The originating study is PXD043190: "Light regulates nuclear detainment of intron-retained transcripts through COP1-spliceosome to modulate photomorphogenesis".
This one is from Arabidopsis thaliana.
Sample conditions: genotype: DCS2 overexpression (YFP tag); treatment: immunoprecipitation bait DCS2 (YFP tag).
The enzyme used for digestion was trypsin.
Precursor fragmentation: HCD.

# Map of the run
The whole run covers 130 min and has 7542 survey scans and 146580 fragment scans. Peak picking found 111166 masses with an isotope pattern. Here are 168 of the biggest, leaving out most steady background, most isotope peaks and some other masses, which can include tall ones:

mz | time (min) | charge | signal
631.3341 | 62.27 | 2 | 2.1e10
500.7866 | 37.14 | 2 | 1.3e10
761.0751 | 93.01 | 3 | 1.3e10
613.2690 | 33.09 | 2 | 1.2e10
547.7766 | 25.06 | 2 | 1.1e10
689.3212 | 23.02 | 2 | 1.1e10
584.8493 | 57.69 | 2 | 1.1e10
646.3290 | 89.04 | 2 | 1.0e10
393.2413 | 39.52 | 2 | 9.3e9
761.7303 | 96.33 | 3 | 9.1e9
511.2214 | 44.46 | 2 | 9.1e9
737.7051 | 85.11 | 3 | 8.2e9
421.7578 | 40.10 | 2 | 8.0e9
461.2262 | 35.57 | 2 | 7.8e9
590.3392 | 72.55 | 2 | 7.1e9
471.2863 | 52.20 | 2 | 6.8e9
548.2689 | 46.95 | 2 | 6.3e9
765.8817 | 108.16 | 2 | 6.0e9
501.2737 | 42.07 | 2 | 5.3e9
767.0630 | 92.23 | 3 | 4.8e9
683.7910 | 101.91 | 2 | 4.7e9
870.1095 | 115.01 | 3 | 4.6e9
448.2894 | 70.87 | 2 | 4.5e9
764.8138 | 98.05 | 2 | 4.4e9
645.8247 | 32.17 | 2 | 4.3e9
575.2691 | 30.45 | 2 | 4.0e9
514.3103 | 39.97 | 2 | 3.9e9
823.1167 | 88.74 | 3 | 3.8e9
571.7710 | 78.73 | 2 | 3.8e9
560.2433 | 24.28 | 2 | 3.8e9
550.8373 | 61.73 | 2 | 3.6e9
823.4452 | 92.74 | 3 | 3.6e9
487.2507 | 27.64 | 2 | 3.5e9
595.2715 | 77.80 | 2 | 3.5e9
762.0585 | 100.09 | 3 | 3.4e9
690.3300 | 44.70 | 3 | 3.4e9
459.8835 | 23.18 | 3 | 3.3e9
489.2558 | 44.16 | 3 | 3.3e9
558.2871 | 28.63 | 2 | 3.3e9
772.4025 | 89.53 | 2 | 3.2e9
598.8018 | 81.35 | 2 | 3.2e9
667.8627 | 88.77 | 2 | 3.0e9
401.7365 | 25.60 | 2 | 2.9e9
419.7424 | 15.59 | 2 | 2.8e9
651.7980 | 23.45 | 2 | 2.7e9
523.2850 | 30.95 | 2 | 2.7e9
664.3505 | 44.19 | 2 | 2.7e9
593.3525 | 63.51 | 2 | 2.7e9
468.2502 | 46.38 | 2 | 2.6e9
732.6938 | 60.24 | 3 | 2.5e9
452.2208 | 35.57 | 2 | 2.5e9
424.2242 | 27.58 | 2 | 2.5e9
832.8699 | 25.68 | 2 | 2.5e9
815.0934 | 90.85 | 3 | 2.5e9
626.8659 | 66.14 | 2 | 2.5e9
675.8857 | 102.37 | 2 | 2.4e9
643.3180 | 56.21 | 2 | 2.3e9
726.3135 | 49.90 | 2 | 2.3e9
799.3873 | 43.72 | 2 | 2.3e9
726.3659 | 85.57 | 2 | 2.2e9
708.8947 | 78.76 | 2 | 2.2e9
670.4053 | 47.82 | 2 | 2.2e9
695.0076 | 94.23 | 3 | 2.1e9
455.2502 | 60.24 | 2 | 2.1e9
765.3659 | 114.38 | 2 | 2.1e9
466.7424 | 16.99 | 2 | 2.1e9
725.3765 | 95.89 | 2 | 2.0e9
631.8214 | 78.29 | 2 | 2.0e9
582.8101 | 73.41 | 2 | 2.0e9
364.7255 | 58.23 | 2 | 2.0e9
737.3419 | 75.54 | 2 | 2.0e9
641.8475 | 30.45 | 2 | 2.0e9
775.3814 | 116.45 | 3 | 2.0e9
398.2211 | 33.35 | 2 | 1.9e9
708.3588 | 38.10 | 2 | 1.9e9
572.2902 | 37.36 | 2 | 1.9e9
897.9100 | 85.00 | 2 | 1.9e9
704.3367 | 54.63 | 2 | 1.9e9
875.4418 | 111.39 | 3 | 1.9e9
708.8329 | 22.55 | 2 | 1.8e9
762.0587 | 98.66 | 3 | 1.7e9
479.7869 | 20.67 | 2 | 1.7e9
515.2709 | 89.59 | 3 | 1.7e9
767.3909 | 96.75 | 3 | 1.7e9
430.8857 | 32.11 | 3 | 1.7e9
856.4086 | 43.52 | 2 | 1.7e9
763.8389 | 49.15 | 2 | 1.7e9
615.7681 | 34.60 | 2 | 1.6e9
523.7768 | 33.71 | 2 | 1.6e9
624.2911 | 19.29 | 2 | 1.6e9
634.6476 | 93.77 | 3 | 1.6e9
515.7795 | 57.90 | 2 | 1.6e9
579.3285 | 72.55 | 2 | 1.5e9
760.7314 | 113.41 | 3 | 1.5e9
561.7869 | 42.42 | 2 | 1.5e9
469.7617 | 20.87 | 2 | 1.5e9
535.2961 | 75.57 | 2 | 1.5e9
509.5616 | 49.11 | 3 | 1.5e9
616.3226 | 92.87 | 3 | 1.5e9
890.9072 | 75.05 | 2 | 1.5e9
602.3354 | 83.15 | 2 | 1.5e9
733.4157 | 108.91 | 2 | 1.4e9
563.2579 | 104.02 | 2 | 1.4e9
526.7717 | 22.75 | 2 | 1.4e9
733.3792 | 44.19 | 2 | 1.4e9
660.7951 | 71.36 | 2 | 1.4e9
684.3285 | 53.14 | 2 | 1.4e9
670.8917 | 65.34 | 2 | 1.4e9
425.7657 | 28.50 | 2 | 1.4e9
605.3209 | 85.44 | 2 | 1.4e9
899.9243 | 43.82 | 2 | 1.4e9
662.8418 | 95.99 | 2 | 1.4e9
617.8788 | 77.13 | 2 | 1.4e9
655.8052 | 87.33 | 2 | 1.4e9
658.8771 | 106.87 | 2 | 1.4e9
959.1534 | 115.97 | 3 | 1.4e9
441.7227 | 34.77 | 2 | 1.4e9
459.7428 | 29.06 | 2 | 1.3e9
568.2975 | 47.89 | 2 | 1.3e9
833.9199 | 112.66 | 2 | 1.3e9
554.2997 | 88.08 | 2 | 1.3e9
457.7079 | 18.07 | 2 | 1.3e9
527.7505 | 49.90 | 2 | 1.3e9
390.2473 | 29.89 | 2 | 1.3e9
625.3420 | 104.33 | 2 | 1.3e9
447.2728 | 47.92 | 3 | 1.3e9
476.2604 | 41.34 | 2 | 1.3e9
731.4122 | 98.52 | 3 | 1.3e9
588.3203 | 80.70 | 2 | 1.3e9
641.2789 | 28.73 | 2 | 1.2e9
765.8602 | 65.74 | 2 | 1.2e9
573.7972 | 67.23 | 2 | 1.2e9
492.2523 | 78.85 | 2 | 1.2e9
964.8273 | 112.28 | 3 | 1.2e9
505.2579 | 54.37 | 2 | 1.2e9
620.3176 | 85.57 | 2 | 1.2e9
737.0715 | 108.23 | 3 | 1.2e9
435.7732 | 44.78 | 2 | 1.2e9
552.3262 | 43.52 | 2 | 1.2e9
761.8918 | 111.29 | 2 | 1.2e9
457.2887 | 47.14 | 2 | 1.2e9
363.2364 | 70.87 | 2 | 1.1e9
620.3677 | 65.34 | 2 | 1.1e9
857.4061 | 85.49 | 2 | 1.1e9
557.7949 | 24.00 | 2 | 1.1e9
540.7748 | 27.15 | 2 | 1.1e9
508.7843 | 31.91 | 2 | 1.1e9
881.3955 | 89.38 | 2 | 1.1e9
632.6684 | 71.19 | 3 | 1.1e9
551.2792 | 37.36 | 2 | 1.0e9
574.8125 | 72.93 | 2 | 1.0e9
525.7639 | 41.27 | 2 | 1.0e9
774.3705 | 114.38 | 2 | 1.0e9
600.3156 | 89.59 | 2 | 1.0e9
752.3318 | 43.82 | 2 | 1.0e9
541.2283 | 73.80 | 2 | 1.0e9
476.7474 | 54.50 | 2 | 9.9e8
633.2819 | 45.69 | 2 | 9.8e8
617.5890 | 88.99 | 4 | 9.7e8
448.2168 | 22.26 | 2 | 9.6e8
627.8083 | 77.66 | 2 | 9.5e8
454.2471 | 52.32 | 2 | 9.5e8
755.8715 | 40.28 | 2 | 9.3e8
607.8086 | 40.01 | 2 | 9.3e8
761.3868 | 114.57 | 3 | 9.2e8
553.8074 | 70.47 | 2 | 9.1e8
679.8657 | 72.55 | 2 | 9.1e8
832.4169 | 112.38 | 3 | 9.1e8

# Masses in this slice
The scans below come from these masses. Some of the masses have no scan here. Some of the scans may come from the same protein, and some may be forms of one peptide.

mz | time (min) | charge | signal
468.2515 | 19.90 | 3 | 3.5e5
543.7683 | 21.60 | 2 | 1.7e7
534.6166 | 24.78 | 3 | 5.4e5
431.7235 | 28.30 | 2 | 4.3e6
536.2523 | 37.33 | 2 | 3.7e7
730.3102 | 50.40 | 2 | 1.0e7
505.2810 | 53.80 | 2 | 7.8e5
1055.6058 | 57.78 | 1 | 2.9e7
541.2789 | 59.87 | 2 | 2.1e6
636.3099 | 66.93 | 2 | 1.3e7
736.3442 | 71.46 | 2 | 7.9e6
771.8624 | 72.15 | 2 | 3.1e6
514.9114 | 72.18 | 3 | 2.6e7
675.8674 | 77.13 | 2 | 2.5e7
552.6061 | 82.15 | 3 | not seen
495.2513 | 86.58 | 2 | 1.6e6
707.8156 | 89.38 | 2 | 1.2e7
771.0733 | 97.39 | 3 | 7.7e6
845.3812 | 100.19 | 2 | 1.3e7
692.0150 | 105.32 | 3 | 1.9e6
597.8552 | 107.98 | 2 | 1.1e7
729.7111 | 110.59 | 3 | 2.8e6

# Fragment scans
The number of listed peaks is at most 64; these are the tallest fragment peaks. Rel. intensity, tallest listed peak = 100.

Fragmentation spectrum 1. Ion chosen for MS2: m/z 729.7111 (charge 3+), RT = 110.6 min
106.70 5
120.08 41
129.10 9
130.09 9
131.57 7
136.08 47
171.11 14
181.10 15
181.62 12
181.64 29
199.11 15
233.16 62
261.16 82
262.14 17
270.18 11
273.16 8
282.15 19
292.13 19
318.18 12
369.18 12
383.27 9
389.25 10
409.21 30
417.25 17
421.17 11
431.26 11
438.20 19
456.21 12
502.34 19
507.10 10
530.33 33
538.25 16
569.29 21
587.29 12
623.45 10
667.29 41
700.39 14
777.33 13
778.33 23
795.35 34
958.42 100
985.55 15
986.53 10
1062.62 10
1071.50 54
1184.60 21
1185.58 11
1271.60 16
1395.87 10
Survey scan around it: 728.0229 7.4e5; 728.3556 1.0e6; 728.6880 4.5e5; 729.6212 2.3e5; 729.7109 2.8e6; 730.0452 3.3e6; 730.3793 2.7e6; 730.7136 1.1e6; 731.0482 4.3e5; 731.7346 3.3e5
Top candidate: LFLGVPTTSSLLYQEEFDK
Est. probability: 0.99
Protein: Ferredoxin--NADP reductase, leaf isozyme 2, chloroplastic (LFNR2, Q8W493)
Ions assigned: 262.14 [y_2 +DK], 409.21 [y_3 +F], 538.25 [y_4 +E], 667.29 [y_5 +E], 795.35 [y_6 +Q], 958.42 [y_7 +Y], 1071.50 [y_8 +L], 1184.60 [y_9 +L], 1271.60 [y_10 +S], 261.16 [b_2 +LF], 431.26 [b_4 +LG], 530.33 [b_5 +V], 129.10 [y_1-H2O], 130.09 [y_1-NH3], 777.33 [y_6-H2O], 778.33 [y_6-NH3], 985.55 [b_10-H2O], 233.16 [a_2], 502.34 [a_5], 171.11 [int LG], 181.10 [int PT-H2O], 199.11 [int PT], 270.18 [int LGV], 292.13 [int YQ], 318.18 [int FLG], 417.25 [int FLGV], 421.17 [int YQE], 120.08 [imm F], 136.08 [imm Y]

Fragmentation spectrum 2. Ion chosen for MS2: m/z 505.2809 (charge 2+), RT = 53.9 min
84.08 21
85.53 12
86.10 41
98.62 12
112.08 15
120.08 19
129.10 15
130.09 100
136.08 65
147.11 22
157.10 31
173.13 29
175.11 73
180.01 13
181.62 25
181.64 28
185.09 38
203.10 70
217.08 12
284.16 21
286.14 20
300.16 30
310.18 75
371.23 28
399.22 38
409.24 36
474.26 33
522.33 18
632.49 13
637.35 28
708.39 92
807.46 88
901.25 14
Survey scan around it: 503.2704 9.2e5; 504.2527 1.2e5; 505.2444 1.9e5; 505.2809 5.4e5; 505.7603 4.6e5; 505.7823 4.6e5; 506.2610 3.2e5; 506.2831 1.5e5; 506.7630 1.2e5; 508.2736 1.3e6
Top candidate: TTVADIVYK
Est. probability: 0.99
Protein: Disease resistance protein RPP2B (RPP2B, F4JT80)
Ions assigned: 147.11 [y_1 +K], 310.18 [y_2 +Y], 409.24 [y_3 +V], 522.33 [y_4 +I], 637.35 [y_5 +D], 708.39 [y_6 +A], 807.46 [y_7 +V], 203.10 [b_2 +TT], 129.10 [y_1-H2O], 130.09 [y_1-NH3], 185.09 [b_2-H2O], 284.16 [b_3-H2O], 175.11 [a_2], 286.14 [int VAD], 300.16 [int ADI], 399.22 [int VADI], 84.08 [imm K-NH3], 86.10 [imm L/I], 136.08 [imm Y]

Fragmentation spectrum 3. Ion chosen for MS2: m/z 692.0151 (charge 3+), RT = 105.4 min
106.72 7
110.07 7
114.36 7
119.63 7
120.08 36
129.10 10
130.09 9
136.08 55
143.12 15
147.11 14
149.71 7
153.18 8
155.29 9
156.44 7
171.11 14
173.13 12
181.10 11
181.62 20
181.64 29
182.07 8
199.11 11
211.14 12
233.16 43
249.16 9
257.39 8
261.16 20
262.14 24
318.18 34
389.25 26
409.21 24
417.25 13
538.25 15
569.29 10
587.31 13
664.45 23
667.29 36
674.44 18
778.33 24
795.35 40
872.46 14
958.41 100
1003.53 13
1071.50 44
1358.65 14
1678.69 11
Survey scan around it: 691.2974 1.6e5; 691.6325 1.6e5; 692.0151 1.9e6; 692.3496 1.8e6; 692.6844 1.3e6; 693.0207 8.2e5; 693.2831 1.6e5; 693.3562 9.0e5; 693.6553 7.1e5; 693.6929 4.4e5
Relative to scan 1, this peptide measures about 113.09 Da lighter. Recurring here: that scan's y_2, y_3, y_4, y_5, y_6, y_7 and y_8. Shifted by that mass: that scan's b_4 to 318.18 (b_3 here), b_5 to 417.25 (b_4 here).
Top candidate: FLGVPTTSSLLYQEEFDK
Est. probability: 0.99
Protein: Ferredoxin--NADP reductase, leaf isozyme 2, chloroplastic (LFNR2, Q8W493)
Ions assigned: 147.11 [y_1 +K], 262.14 [y_2 +D], 409.21 [y_3 +F], 538.25 [y_4 +E], 667.29 [y_5 +E], 795.35 [y_6 +Q], 958.41 [y_7 +Y], 1071.50 [y_8 +L], 1358.65 [y_11 +SSL], 261.16 [b_2 +FL], 318.18 [b_3 +G], 417.25 [b_4 +V], 129.10 [y_1-H2O], 130.09 [y_1-NH3], 778.33 [y_6-NH3], 872.46 [b_9-H2O], 233.16 [a_2], 389.25 [a_4], 143.12 [int LG-CO], 171.11 [int LG], 181.10 [int PT-H2O], 199.11 [int PT], 587.31 [int PTTSSL], 120.08 [imm F], 136.08 [imm Y]

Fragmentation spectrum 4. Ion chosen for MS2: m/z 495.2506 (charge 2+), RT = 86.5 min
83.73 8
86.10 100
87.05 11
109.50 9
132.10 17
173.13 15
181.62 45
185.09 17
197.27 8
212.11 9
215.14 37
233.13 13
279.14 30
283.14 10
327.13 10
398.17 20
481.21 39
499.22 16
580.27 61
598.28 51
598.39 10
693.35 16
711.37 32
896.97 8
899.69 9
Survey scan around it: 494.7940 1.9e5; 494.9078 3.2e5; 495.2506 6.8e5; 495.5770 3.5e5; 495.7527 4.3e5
Top candidate: DPNATVIM(+15.99)L
Est. probability: 0.99
Protein: Ferredoxin--NADP reductase, leaf isozyme 2, chloroplastic (LFNR2, Q8W493)
Ions assigned: 132.10 [y_1 +L], 279.14 [y_2 +M(+15.99)], 327.13 [b_3 +DPN], 398.17 [b_4 +A], 499.22 [b_5 +T], 598.28 [b_6 +V], 711.37 [b_7 +I], 215.14 [y_2-CH4SO], 481.21 [b_5-H2O], 580.27 [b_6-H2O], 693.35 [b_7-H2O], 185.09 [a_2], 212.11 [int PN], 86.10 [imm L/I], 87.05 [imm N]

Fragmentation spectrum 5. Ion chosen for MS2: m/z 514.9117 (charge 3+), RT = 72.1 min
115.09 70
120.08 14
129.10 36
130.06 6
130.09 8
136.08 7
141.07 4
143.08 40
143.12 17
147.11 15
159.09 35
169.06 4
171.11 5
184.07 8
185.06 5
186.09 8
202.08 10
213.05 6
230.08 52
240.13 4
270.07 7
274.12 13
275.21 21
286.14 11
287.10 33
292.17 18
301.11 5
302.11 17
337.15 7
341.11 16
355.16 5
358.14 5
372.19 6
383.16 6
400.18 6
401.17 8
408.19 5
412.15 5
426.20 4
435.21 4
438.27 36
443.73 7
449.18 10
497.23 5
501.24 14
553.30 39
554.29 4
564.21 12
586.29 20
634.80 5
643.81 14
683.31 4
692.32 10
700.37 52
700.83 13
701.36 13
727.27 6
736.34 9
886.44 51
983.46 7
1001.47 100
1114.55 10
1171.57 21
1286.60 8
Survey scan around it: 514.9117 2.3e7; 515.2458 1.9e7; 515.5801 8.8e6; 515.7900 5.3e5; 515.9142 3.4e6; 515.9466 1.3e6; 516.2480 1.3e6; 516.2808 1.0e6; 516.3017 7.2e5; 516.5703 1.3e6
Top candidate: AANDGIDWFDYKK
Est. probability: 0.99
Protein: Ferredoxin--NADP reductase, leaf isozyme 2, chloroplastic (LFNR2, Q8W493)
Ions assigned: 147.11 [y_1 +K], 275.21 [y_2 +K], 438.27 [y_3 +Y], 553.30 [y_4 +D], 700.37 [y_5 +F], 886.44 [y_6 +W], 443.73 [y_6++], 1001.47 [y_7 +D], 501.24 [y_7++], 1114.55 [y_8 +I], 1171.57 [y_9 +G], 586.29 [y_9++], 1286.60 [y_10 +D], 643.81 [y_10++], 700.83 [y_11++ +N], 736.34 [y_12++ +A], 143.08 [b_2 +AA], 129.10 [y_1-H2O], 130.09 [y_1-NH3], 435.21 [y_6-NH3++], 983.46 [y_7-H2O], 634.80 [y_10-H2O++], 692.32 [y_11-NH3++], 412.15 [b_5-NH3], 115.09 [a_2], 143.12 [int GI-CO], 171.11 [int GI], 186.09 [int AN], 202.08 [int ND-CO], 230.08 [int ND], 274.12 [int DW-CO], 286.14 [int DGI], 287.10 [int NDG], 292.17 [int YK], 301.11 [int AND], 302.11 [int DW], 358.14 [int ANDG], 400.18 [int NDGI], 401.17 [int DGID], 449.18 [int DWF], 564.21 [int DWFD], 120.08 [imm F], 136.08 [imm Y], 159.09 [imm W]

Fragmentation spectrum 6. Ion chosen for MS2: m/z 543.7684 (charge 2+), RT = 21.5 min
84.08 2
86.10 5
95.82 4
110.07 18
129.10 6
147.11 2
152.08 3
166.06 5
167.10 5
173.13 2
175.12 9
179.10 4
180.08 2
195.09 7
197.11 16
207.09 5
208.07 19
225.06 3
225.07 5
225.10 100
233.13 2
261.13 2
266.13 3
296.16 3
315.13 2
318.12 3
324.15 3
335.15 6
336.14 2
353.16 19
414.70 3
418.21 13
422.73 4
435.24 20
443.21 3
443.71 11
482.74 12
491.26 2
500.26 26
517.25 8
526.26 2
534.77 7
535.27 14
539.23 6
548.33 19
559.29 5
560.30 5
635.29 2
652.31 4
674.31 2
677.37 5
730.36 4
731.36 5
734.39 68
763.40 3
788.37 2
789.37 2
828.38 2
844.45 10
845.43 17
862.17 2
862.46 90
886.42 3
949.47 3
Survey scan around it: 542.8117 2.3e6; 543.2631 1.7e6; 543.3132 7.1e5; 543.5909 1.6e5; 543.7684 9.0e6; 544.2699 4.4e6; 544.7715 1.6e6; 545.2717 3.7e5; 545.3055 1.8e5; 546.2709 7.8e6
Top candidate: SHQGEIPYR
Est. probability: 0.99
Protein: Ferredoxin--NADP reductase, leaf isozyme 2, chloroplastic (LFNR2, Q8W493)
Ions assigned: 175.12 [y_1 +R], 435.24 [y_3 +PY], 548.33 [y_4 +I], 677.37 [y_5 +E], 734.39 [y_6 +G], 862.46 [y_7 +Q], 500.26 [y_8++ +H], 225.10 [b_2 +SH], 353.16 [b_3 +Q], 539.23 [b_5 +GE], 652.31 [b_6 +I], 418.21 [y_3-NH3], 844.45 [y_7-H2O], 845.43 [y_7-NH3], 422.73 [y_7-H2O++], 491.26 [y_8-H2O++], 207.09 [b_2-H2O], 335.15 [b_3-H2O], 336.14 [b_3-NH3], 635.29 [b_6-NH3], 731.36 [b_7-H2O], 197.11 [a_2], 534.77 [precursor-H2O++], 535.27 [precursor-NH3++], 233.13 [int PY-CO], 261.13 [int PY], 266.13 [int HQ], 315.13 [int QGE], 86.10 [imm L/I], 110.07 [imm H]

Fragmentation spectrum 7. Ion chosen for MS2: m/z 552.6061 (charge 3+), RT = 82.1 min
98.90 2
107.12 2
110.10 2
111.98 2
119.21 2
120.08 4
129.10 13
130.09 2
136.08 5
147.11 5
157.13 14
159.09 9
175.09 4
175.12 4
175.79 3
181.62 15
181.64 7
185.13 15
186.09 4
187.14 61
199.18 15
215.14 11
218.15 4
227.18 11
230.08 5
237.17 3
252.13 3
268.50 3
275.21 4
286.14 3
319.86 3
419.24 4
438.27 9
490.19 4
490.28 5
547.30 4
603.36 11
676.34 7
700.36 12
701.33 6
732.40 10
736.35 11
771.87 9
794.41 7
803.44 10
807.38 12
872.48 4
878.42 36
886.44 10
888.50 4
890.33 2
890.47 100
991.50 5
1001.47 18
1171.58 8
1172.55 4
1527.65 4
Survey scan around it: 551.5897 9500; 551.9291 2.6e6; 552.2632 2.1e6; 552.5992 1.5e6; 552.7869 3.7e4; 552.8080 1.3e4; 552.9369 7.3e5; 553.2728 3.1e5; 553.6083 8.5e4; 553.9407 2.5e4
Relative to scan 5, the neutral mass is about 113.08 Da heavier. Shared peaks include scan 5's y_1, y_2, y_3, y_5, y_6, y_7, y_9 and y_12++.
Top candidate: LAANDGIDWFDYKK
Est. probability: 0.99
Protein: Ferredoxin--NADP reductase, leaf isozyme 2, chloroplastic (LFNR2, Q8W493)
Ions assigned: 147.11 [y_1 +K], 275.21 [y_2 +K], 438.27 [y_3 +Y], 700.36 [y_5 +FD], 886.44 [y_6 +W], 1001.47 [y_7 +D], 1171.58 [y_9 +GI], 736.35 [y_12++ +AND], 771.87 [y_13++ +A], 185.13 [b_2 +LA], 129.10 [y_1-H2O], 130.09 [y_1-NH3], 157.13 [a_2], 120.08 [imm F], 136.08 [imm Y], 159.09 [imm W]

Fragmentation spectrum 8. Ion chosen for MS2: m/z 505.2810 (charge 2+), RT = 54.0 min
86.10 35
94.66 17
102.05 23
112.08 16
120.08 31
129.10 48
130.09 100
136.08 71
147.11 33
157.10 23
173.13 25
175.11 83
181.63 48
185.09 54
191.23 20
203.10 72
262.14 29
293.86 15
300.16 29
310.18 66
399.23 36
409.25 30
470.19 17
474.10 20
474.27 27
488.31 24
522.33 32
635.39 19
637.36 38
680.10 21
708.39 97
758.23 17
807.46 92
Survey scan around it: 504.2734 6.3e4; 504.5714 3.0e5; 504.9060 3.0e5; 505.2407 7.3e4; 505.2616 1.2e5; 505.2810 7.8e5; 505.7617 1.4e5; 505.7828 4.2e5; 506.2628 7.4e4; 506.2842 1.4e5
The same precursor as scan 2 and at about the same time. Shared peaks include scan 2's b_2, y_1, y_2, y_3, y_4, y_5, y_6 and y_7.
Top candidate: TTVADIVYK
Est. probability: 0.99
Protein: Disease resistance protein RPP2B (RPP2B, F4JT80)
Ions assigned: 147.11 [y_1 +K], 310.18 [y_2 +Y], 409.25 [y_3 +V], 522.33 [y_4 +I], 637.36 [y_5 +D], 708.39 [y_6 +A], 807.46 [y_7 +V], 203.10 [b_2 +TT], 129.10 [y_1-H2O], 130.09 [y_1-NH3], 185.09 [b_2-H2O], 175.11 [a_2], 300.16 [int ADI], 399.23 [int VADI], 86.10 [imm L/I], 136.08 [imm Y]

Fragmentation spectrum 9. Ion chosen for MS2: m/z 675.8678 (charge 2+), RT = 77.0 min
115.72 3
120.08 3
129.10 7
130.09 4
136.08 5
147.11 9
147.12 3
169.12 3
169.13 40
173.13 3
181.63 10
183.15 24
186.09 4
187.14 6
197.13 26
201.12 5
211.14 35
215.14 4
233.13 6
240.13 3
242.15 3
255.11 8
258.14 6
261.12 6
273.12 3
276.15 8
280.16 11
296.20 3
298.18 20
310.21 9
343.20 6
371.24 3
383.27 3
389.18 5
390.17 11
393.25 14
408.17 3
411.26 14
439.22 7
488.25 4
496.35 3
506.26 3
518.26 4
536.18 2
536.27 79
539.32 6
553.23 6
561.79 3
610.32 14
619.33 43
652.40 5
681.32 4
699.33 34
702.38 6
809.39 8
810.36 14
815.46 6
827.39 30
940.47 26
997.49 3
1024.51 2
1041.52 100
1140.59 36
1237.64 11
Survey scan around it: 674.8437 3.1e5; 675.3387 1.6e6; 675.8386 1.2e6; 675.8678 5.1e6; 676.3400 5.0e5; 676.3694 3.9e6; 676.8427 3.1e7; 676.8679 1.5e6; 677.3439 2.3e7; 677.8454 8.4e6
Top candidate: LPVTIQYPYEK
Est. probability: 0.99
Protein: NAD(P)H-quinone oxidoreductase subunit I, chloroplastic (ndhI, P56755)
Ions assigned: 147.11 [y_1 +K], 276.15 [y_2 +E], 439.22 [y_3 +Y], 536.27 [y_4 +P], 699.33 [y_5 +Y], 827.39 [y_6 +Q], 940.47 [y_7 +I], 1041.52 [y_8 +T], 1140.59 [y_9 +V], 1237.64 [y_10 +P], 619.33 [y_10++], 211.14 [b_2 +LP], 310.21 [b_3 +V], 411.26 [b_4 +T], 652.40 [b_6 +IQ], 815.46 [b_7 +Y], 129.10 [y_1-H2O], 130.09 [y_1-NH3], 258.14 [y_2-H2O], 518.26 [y_4-H2O], 681.32 [y_5-H2O], 809.39 [y_6-H2O], 810.36 [y_6-NH3], 561.79 [y_9-H2O++], 610.32 [y_10-H2O++], 393.25 [b_4-H2O], 183.15 [a_2], 383.27 [a_4], 169.13 [int PV-CO], 173.13 [int VT-CO], 187.14 [int TI-CO], 197.13 [int PV], 201.12 [int VT], 215.14 [int TI], 233.13 [int YP-CO], 242.15 [int IQ], 261.12 [int YP], 280.16 [int PVT-H2O], 298.18 [int PVT], 343.20 [int TIQ], 389.18 [int QYP], 390.17 [int PYE], 506.26 [int TIQY], 539.32 [int PVTIQ], 553.23 [int YPYE], 702.38 [int PVTIQY], 136.08 [imm Y]

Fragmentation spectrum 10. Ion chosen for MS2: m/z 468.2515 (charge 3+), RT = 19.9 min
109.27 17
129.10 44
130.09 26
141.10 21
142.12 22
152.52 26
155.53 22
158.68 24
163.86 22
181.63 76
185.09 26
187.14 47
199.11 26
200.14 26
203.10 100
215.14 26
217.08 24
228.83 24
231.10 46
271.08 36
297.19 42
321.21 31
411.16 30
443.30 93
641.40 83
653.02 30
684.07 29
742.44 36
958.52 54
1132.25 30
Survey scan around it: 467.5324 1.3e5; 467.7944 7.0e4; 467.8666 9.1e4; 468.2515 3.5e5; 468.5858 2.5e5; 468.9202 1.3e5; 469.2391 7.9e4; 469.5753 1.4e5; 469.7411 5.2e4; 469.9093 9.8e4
Top candidate: ITTETDTPTPAKK
Est. probability: 0.90
Protein: Ferredoxin--NADP reductase, leaf isozyme 2, chloroplastic (LFNR2, Q8W493)
Ions assigned: 443.30 [y_4], 641.40 [y_6 +PT], 321.21 [y_6++], 742.44 [y_7 +T], 958.52 [y_9 +TD], 215.14 [b_2 +IT], 129.10 [y_1-H2O], 130.09 [y_1-NH3], 187.14 [a_2], 297.19 [int PAK]

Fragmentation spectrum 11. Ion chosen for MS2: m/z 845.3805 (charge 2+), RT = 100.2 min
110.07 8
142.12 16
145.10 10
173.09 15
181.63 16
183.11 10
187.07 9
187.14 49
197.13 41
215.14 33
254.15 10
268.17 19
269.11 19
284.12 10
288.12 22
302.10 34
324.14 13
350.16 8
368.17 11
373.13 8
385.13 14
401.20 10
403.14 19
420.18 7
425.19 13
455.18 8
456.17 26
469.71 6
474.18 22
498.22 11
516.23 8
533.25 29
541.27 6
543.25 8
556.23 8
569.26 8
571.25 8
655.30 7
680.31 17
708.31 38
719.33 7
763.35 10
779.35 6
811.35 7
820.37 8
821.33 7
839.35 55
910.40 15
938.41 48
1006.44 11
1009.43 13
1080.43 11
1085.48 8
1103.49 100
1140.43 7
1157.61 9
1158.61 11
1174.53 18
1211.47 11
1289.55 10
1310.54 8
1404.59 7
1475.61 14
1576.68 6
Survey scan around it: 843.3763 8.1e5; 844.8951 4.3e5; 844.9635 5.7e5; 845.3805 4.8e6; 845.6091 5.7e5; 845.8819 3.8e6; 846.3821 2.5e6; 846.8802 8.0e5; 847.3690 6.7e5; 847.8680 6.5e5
Top candidate: ITADDAPGETWHMVF
Est. probability: 0.99
Protein: Ferredoxin--NADP reductase, leaf isozyme 2, chloroplastic (LFNR2, Q8W493)
Ions assigned: 533.25 [y_4], 719.33 [y_5 +W], 820.37 [y_6 +T], 1006.44 [y_8 +GE], 1103.49 [y_9 +P], 1174.53 [y_10 +A], 1289.55 [y_11 +D], 1404.59 [y_12 +D], 1475.61 [y_13 +A], 1576.68 [y_14 +T], 215.14 [b_2 +IT], 401.20 [b_4 +AD], 516.23 [b_5 +D], 1085.48 [y_9-H2O], 543.25 [y_9-H2O++], 197.13 [b_2-H2O], 268.17 [b_3-H2O], 498.22 [b_5-H2O], 569.26 [b_6-H2O], 187.14 [a_2], 284.12 [int DAP], 288.12 [int TAD], 302.10 [int ADD], 368.17 [int HMV], 373.13 [int ADDA], 403.14 [int TADD], 425.19 [int TWH], 455.18 [int WHM], 556.23 [int TWHM], 571.25 [int PGETW], 708.31 [int PGETWH], 110.07 [imm H]

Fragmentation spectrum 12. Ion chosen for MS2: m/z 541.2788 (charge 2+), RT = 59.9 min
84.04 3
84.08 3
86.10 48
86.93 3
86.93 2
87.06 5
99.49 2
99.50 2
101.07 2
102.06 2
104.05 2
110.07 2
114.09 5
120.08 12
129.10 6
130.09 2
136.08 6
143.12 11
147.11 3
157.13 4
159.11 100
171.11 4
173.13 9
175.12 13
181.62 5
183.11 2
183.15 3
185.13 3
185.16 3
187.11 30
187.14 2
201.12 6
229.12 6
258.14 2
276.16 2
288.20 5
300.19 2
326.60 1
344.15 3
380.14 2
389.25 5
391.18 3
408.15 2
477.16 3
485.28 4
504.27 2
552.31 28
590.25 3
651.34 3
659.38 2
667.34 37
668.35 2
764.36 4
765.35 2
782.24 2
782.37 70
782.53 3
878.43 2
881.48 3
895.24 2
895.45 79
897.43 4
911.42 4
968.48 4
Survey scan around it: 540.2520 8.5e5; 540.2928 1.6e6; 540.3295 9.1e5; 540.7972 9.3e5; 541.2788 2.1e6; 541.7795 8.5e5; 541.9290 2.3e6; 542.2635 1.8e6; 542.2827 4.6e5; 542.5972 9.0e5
Top candidate: SVIDDYTIR
Est. probability: 0.99
Protein: NAD(P)H-quinone oxidoreductase subunit I, chloroplastic (ndhI, P56755)
Ions assigned: 175.12 [y_1 +R], 288.20 [y_2 +I], 389.25 [y_3 +T], 552.31 [y_4 +Y], 667.34 [y_5 +D], 782.37 [y_6 +D], 895.45 [y_7 +I], 187.11 [b_2 +SV], 300.19 [b_3 +I], 765.35 [y_6-NH3], 878.43 [y_7-NH3], 159.11 [a_2], 201.12 [int ID-CO], 229.12 [int ID], 344.15 [int IDD], 380.14 [int DYT], 86.10 [imm L/I], 136.08 [imm Y]

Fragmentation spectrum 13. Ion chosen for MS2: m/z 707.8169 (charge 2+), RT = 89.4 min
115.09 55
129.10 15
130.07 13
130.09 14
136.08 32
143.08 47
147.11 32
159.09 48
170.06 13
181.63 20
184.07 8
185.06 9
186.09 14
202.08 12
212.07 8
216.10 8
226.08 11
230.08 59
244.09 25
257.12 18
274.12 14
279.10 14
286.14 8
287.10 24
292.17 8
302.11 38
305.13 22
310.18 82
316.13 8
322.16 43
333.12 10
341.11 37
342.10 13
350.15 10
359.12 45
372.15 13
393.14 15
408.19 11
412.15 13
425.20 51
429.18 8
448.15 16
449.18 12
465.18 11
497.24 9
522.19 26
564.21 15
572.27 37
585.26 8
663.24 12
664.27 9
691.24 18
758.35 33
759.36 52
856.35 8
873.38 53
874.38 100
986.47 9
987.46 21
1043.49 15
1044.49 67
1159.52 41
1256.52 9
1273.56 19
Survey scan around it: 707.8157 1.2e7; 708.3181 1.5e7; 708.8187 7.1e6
Compared with scan 5, this peptide measures about 128.09 Da lighter. The peaks in common include scan 5's b_2 and y_1. Moved by the same mass: scan 5's y_3 to 310.18 (y_2 here), y_4 to 425.20 (y_3 here), y_5 to 572.27 (y_4 here), y_6 to 758.35 (y_5 here), y_7 to 873.38 (y_6 here).
Top candidate: AANDGIDWFDYK
Est. probability: 0.99
Protein: Ferredoxin--NADP reductase, leaf isozyme 2, chloroplastic (LFNR2, Q8W493)
Ions assigned: 147.11 [y_1 +K], 310.18 [y_2 +Y], 425.20 [y_3 +D], 572.27 [y_4 +F], 758.35 [y_5 +W], 873.38 [y_6 +D], 986.47 [y_7 +I], 1043.49 [y_8 +G], 143.08 [b_2 +AA], 257.12 [b_3 +N], 372.15 [b_4 +D], 429.18 [b_5 +G], 129.10 [y_1-H2O], 130.09 [y_1-NH3], 292.17 [y_2-H2O], 856.35 [y_6-NH3], 115.09 [a_2], 286.14 [int DGI], 287.10 [int NDG], 449.18 [int DWF], 564.21 [int DWFD], 136.08 [imm Y], 159.09 [imm W]

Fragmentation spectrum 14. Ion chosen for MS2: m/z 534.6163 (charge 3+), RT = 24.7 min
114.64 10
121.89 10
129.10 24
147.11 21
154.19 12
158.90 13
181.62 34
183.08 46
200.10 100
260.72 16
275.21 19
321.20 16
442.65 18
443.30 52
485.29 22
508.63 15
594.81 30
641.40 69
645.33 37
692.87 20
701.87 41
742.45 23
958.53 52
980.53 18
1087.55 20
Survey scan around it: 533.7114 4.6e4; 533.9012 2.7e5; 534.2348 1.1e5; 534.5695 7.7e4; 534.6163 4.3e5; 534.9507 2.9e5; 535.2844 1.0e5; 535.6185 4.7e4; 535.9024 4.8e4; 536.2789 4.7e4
Against scan 10, this peptide measures about 199.09 Da heavier. The peaks in common include scan 10's y_4, y_6, y_6++, y_7 and y_9.
Top candidate: AQITTETDTPTPAKK
Est. probability: 0.99
Protein: Ferredoxin--NADP reductase, leaf isozyme 2, chloroplastic (LFNR2, Q8W493)
Ions assigned: 147.11 [y_1 +K], 275.21 [y_2 +K], 443.30 [y_4 +PA], 641.40 [y_6 +PT], 321.20 [y_6++], 742.45 [y_7 +T], 958.53 [y_9 +TD], 1087.55 [y_10 +E], 594.81 [y_11++ +T], 645.33 [y_12++ +T], 701.87 [y_13++ +I], 200.10 [b_2 +AQ], 129.10 [y_1-H2O], 692.87 [y_13-H2O++], 183.08 [b_2-NH3]

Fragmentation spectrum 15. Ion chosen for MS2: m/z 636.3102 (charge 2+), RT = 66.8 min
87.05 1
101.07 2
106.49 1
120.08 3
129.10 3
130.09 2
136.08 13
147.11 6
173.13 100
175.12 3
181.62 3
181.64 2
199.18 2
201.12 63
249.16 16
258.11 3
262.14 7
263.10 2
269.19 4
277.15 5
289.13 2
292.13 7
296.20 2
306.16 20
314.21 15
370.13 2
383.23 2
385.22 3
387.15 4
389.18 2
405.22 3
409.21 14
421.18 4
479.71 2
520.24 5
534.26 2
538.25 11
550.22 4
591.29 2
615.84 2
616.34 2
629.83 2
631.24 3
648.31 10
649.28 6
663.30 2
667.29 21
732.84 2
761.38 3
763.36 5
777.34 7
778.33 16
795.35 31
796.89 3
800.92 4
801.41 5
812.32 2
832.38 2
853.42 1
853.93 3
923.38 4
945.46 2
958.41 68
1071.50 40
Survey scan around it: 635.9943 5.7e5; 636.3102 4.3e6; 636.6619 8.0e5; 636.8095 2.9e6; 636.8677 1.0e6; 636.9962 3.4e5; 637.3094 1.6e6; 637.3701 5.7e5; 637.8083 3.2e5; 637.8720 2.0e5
Compared with scan 3, the neutral mass is about 802.42 Da lighter. Recurring here: that scan's y_1, y_2, y_3, y_4, y_5, y_6, y_7 and y_8.
Top candidate: SLLYQEEFDK
Est. probability: 0.99
Protein: Ferredoxin--NADP reductase, leaf isozyme 2, chloroplastic (LFNR2, Q8W493)
Ions assigned: 147.11 [y_1 +K], 262.14 [y_2 +D], 409.21 [y_3 +F], 538.25 [y_4 +E], 667.29 [y_5 +E], 795.35 [y_6 +Q], 958.41 [y_7 +Y], 479.71 [y_7++], 1071.50 [y_8 +L], 201.12 [b_2 +SL], 314.21 [b_3 +L], 129.10 [y_1-H2O], 130.09 [y_1-NH3], 520.24 [y_4-H2O], 649.28 [y_5-H2O], 777.34 [y_6-H2O], 778.33 [y_6-NH3], 389.18 [y_6-H2O++], 296.20 [b_3-H2O], 173.13 [a_2], 249.16 [int LY-CO], 258.11 [int QE], 263.10 [int FD], 277.15 [int LY], 292.13 [int YQ], 387.15 [int QEE], 405.22 [int LYQ], 534.26 [int LYQE], 550.22 [int YQEE], 101.07 [imm Q], 120.08 [imm F], 136.08 [imm Y]

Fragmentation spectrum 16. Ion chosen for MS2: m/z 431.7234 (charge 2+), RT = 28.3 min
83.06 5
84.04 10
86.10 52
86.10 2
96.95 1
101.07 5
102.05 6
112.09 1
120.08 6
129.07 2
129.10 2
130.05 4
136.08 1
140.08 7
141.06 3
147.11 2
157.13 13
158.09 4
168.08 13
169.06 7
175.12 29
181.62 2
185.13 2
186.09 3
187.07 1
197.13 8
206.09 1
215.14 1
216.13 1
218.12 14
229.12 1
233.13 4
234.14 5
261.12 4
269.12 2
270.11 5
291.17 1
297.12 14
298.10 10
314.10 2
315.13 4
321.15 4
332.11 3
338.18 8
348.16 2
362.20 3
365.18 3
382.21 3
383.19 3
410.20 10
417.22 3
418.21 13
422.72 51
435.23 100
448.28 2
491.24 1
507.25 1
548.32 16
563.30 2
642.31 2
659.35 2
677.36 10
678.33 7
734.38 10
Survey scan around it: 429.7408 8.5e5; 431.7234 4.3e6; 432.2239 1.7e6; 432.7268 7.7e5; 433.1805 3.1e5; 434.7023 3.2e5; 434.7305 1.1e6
Relative to scan 6, the neutral mass is about 224.09 Da lighter. The peaks in common include that scan's y_1, y_3, y_4, y_5 and y_6. Moved by the same mass: scan 6's b_5 to 315.13 (b_3 here).
Top candidate: QGEIPYR
Est. probability: 0.99
Protein: Ferredoxin--NADP reductase, leaf isozyme 2, chloroplastic (LFNR2, Q8W493)
Ions assigned: 175.12 [y_1 +R], 338.18 [y_2 +Y], 435.23 [y_3 +P], 548.32 [y_4 +I], 677.36 [y_5 +E], 734.38 [y_6 +G], 186.09 [b_2 +QG], 315.13 [b_3 +E], 321.15 [y_2-NH3], 417.22 [y_3-H2O], 418.21 [y_3-NH3], 659.35 [y_5-H2O], 168.08 [b_2-H2O], 169.06 [b_2-NH3], 297.12 [b_3-H2O], 298.10 [b_3-NH3], 410.20 [b_4-H2O], 507.25 [b_5-H2O], 101.07 [a_1], 158.09 [a_2], 422.72 [precursor-H2O++], 187.07 [int GE], 233.13 [int PY-CO], 261.12 [int PY], 84.04 [imm E-H2O], 86.10 [imm L/I], 102.05 [imm E], 112.09 [imm R-NH3], 136.08 [imm Y]

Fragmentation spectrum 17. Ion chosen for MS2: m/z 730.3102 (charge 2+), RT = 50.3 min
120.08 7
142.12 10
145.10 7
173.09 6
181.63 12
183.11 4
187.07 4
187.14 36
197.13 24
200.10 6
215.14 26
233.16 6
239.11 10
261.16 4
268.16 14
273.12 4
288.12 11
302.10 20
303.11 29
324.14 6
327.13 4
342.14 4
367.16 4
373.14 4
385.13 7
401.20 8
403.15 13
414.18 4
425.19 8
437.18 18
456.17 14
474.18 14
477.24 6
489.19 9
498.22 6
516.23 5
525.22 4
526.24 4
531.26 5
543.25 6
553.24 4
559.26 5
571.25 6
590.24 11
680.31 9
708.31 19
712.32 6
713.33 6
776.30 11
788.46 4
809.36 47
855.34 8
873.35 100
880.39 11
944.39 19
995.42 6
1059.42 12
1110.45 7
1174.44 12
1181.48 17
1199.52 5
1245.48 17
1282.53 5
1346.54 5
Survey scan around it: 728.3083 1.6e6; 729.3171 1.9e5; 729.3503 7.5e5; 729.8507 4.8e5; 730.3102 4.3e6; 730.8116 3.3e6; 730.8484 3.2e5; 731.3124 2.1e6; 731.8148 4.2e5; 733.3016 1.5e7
Compared with scan 11, this peptide measures about 230.14 Da lighter. Recurring here: that scan's b_2, b_4 and b_5. Moved by the same mass: that scan's y_4 to 303.11 (y_2 here), y_5 to 489.19 (y_3 here), y_6 to 590.24 (y_4 here), y_8 to 776.30 (y_6 here), y_9 to 873.35 (y_7 here).
Top candidate: ITADDAPGETWHM(+15.99)
Est. probability: 0.99
Protein: Ferredoxin--NADP reductase, leaf isozyme 2, chloroplastic (LFNR2, Q8W493)
Ions assigned: 303.11 [y_2 +HM(+15.99)], 489.19 [y_3 +W], 590.24 [y_4 +T], 776.30 [y_6 +GE], 873.35 [y_7 +P], 437.18 [y_7++], 944.39 [y_8 +A], 1059.42 [y_9 +D], 1174.44 [y_10 +D], 1245.48 [y_11 +A], 1346.54 [y_12 +T], 215.14 [b_2 +IT], 401.20 [b_4 +AD], 516.23 [b_5 +D], 239.11 [y_2-CH4SO], 425.19 [y_3-CH4SO], 809.36 [y_7-CH4SO], 855.34 [y_7-H2O], 880.39 [y_8-CH4SO], 995.42 [y_9-CH4SO], 1110.45 [y_10-CH4SO], 1181.48 [y_11-CH4SO], 1282.53 [y_12-CH4SO], 197.13 [b_2-H2O], 268.16 [b_3-H2O], 498.22 [b_5-H2O], 187.14 [a_2], 145.10 [int TA-CO], 173.09 [int TA], 187.07 [int AD], 288.12 [int TAD], 302.10 [int ADD], 324.14 [int WH], 373.14 [int ADDA], 403.15 [int TADD], 571.25 [int PGETW], 708.31 [int PGETWH]

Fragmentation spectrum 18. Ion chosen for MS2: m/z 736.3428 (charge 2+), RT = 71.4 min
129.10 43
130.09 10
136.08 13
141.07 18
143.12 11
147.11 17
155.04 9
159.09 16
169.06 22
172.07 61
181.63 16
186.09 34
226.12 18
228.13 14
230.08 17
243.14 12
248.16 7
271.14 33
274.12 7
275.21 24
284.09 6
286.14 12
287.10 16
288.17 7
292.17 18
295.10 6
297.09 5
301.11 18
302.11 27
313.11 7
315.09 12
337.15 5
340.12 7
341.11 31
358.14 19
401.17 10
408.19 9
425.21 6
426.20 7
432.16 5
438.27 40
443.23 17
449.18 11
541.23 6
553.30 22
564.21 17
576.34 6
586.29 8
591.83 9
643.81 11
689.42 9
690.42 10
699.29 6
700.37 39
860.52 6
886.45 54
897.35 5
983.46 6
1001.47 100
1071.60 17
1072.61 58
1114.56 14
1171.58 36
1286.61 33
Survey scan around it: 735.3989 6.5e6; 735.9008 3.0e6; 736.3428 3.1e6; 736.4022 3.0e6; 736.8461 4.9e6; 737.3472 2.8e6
Against scan 5, the neutral mass is about 71.04 Da lighter. Recurring here: scan 5's y_5, y_6, y_7, y_8, y_9, y_9++, y_10 and y_10++.
Top candidate: ANDGIDWFDYKK
Est. probability: 0.99
Protein: Ferredoxin--NADP reductase, leaf isozyme 2, chloroplastic (LFNR2, Q8W493)
Ions assigned: 147.11 [y_1 +K], 275.21 [y_2 +K], 438.27 [y_3 +Y], 553.30 [y_4 +D], 700.37 [y_5 +F], 886.45 [y_6 +W], 1001.47 [y_7 +D], 1114.56 [y_8 +I], 1171.58 [y_9 +G], 586.29 [y_9++], 1286.61 [y_10 +D], 643.81 [y_10++], 186.09 [b_2 +AN], 301.11 [b_3 +D], 358.14 [b_4 +G], 129.10 [y_1-H2O], 130.09 [y_1-NH3], 983.46 [y_7-H2O], 169.06 [b_2-NH3], 284.09 [b_3-NH3], 340.12 [b_4-H2O], 341.11 [b_4-NH3], 230.08 [int ND], 274.12 [int DW-CO], 286.14 [int DGI], 287.10 [int NDG], 292.17 [int YK], 302.11 [int DW], 401.17 [int DGID], 449.18 [int DWF], 564.21 [int DWFD], 136.08 [imm Y], 159.09 [imm W]

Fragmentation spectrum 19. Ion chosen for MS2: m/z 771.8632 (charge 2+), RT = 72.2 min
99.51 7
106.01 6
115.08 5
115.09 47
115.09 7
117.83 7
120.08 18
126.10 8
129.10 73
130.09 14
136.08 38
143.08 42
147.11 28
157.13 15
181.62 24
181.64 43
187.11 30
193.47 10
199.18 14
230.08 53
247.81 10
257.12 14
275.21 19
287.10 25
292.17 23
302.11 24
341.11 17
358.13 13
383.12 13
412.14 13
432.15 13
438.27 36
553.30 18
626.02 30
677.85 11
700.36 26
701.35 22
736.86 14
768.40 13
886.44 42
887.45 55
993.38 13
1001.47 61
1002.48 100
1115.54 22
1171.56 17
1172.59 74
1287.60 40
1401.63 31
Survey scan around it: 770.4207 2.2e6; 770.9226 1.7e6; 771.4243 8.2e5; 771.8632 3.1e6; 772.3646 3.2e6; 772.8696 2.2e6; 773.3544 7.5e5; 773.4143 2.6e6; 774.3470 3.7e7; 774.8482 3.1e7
The same neutral mass as scan 5, in a different charge state and at about the same time. The peaks in common include scan 5's y_1, y_2, y_3, y_4, y_5, y_6, y_7 and y_9.
Top candidate: AANDGIDWFDYKK
Est. probability: 0.99
Protein: Ferredoxin--NADP reductase, leaf isozyme 2, chloroplastic (LFNR2, Q8W493)
Ions assigned: 147.11 [y_1 +K], 275.21 [y_2 +K], 438.27 [y_3 +Y], 553.30 [y_4 +D], 700.36 [y_5 +F], 886.44 [y_6 +W], 1001.47 [y_7 +D], 1171.56 [y_9 +GI], 143.08 [b_2 +AA], 257.12 [b_3 +N], 129.10 [y_1-H2O], 130.09 [y_1-NH3], 412.14 [b_5-NH3], 115.09 [a_2], 287.10 [int NDG], 358.13 [int ANDG], 120.08 [imm F], 136.08 [imm Y]

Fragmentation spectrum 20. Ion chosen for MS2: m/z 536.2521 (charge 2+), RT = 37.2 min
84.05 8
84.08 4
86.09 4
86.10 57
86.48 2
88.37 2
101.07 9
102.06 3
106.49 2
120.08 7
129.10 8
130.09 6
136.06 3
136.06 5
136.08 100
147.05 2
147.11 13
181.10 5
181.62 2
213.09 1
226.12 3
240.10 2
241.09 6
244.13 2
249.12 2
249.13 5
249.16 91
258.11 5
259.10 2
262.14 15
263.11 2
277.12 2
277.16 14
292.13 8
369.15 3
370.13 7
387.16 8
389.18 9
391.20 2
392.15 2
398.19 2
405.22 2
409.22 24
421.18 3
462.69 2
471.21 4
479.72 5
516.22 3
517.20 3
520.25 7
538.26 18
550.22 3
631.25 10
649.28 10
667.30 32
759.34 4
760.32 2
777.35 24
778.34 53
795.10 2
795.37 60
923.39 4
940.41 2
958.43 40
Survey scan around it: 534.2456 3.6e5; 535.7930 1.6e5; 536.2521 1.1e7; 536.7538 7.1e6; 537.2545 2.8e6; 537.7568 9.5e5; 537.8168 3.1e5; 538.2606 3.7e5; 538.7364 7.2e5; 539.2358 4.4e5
Relative to scan 15, the neutral mass is about 200.12 Da lighter. Shared peaks include scan 15's y_1, y_2, y_3, y_4, y_5, y_6, y_7 and y_7++.
Top candidate: LYQEEFDK
Est. probability: 0.99
Protein: Ferredoxin--NADP reductase, leaf isozyme 2, chloroplastic (LFNR2, Q8W493)
Ions assigned: 147.11 [y_1 +K], 262.14 [y_2 +D], 409.22 [y_3 +F], 538.26 [y_4 +E], 667.30 [y_5 +E], 795.37 [y_6 +Q], 398.19 [y_6++], 958.43 [y_7 +Y], 479.72 [y_7++], 277.16 [b_2 +LY], 405.22 [b_3 +Q], 129.10 [y_1-H2O], 130.09 [y_1-NH3], 244.13 [y_2-H2O], 391.20 [y_3-H2O], 520.25 [y_4-H2O], 777.35 [y_6-H2O], 778.34 [y_6-NH3], 389.18 [y_6-H2O++], 940.41 [y_7-H2O], 471.21 [y_7-NH3++], 249.16 [a_2], 240.10 [int QE-H2O], 241.09 [int EE-H2O], 258.11 [int QE], 259.10 [int EE], 263.11 [int FD], 277.12 [int EF], 292.13 [int YQ], 369.15 [int QEE-H2O], 387.16 [int QEE], 392.15 [int EFD], 421.18 [int YQE], 550.22 [int YQEE], 84.05 [imm E-H2O], 84.08 [imm K-NH3], 86.10 [imm L/I], 101.07 [imm Q], 102.06 [imm E], 120.08 [imm F], 136.08 [imm Y]

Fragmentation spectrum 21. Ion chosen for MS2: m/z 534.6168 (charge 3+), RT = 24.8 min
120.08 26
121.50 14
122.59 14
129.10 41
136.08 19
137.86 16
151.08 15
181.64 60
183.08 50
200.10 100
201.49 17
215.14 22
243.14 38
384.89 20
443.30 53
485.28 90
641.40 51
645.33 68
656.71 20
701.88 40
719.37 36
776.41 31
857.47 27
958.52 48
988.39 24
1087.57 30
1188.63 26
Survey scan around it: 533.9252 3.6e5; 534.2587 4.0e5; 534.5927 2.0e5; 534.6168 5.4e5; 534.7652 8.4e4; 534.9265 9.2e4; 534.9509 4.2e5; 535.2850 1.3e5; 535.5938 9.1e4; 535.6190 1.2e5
Same precursor as scan 14 and at about the same time. Shared peaks include scan 14's b_2, y_4, y_6, y_9, y_10, y_12++ and y_13++.
Top candidate: AQITTETDTPTPAKK
Est. probability: 0.99
Protein: Ferredoxin--NADP reductase, leaf isozyme 2, chloroplastic (LFNR2, Q8W493)
Ions assigned: 443.30 [y_4], 641.40 [y_6 +PT], 857.47 [y_8 +DT], 958.52 [y_9 +T], 1087.57 [y_10 +E], 1188.63 [y_11 +T], 645.33 [y_12++ +T], 701.88 [y_13++ +I], 200.10 [b_2 +AQ], 129.10 [y_1-H2O], 183.08 [b_2-NH3], 719.37 [b_14-H2O++], 215.14 [int IT]

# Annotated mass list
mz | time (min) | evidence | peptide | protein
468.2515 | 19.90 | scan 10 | ITTETDTPTPAKK | LFNR2
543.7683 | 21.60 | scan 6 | SHQGEIPYR | LFNR2
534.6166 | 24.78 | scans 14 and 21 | AQITTETDTPTPAKK | LFNR2
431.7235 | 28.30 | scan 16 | QGEIPYR | LFNR2
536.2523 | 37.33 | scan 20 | LYQEEFDK | LFNR2
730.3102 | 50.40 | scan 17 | ITADDAPGETWHM(+15.99) | LFNR2
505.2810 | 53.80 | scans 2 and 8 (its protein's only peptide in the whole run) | TTVADIVYK | RPP2B (rests on one peptide)
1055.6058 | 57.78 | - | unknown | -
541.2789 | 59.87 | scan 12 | SVIDDYTIR | ndhI
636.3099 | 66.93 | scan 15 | SLLYQEEFDK | LFNR2
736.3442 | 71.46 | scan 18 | ANDGIDWFDYKK | LFNR2
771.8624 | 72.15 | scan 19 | AANDGIDWFDYKK | LFNR2
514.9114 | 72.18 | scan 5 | AANDGIDWFDYKK | LFNR2
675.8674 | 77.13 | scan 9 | LPVTIQYPYEK | ndhI
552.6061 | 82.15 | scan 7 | LAANDGIDWFDYKK | LFNR2
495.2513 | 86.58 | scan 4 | DPNATVIM(+15.99)L | LFNR2
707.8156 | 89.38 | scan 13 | AANDGIDWFDYK | LFNR2
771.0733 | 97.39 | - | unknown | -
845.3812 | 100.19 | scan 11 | ITADDAPGETWHMVF | LFNR2
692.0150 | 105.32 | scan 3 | FLGVPTTSSLLYQEEFDK | LFNR2
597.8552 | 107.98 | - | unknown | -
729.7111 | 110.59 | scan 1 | LFLGVPTTSSLLYQEEFDK | LFNR2

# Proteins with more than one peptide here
- Scans 1, 3, 4, 5, 6, 7, 10, 11, 13, 14, 15, 16, 17, 18, 19, 20 and 21: 15 peptides of Ferredoxin--NADP reductase, leaf isozyme 2, chloroplastic (LFNR2, Q8W493). These scans cover residues 56-70, 103-126, 215-223, 255-273 and 343-356 of its 369 residues.
- Scans 9 and 12: 2 peptides of NAD(P)H-quinone oxidoreductase subunit I, chloroplastic (ndhI, P56755). These scans cover residues 36-46 and 148-156 of its 172 residues.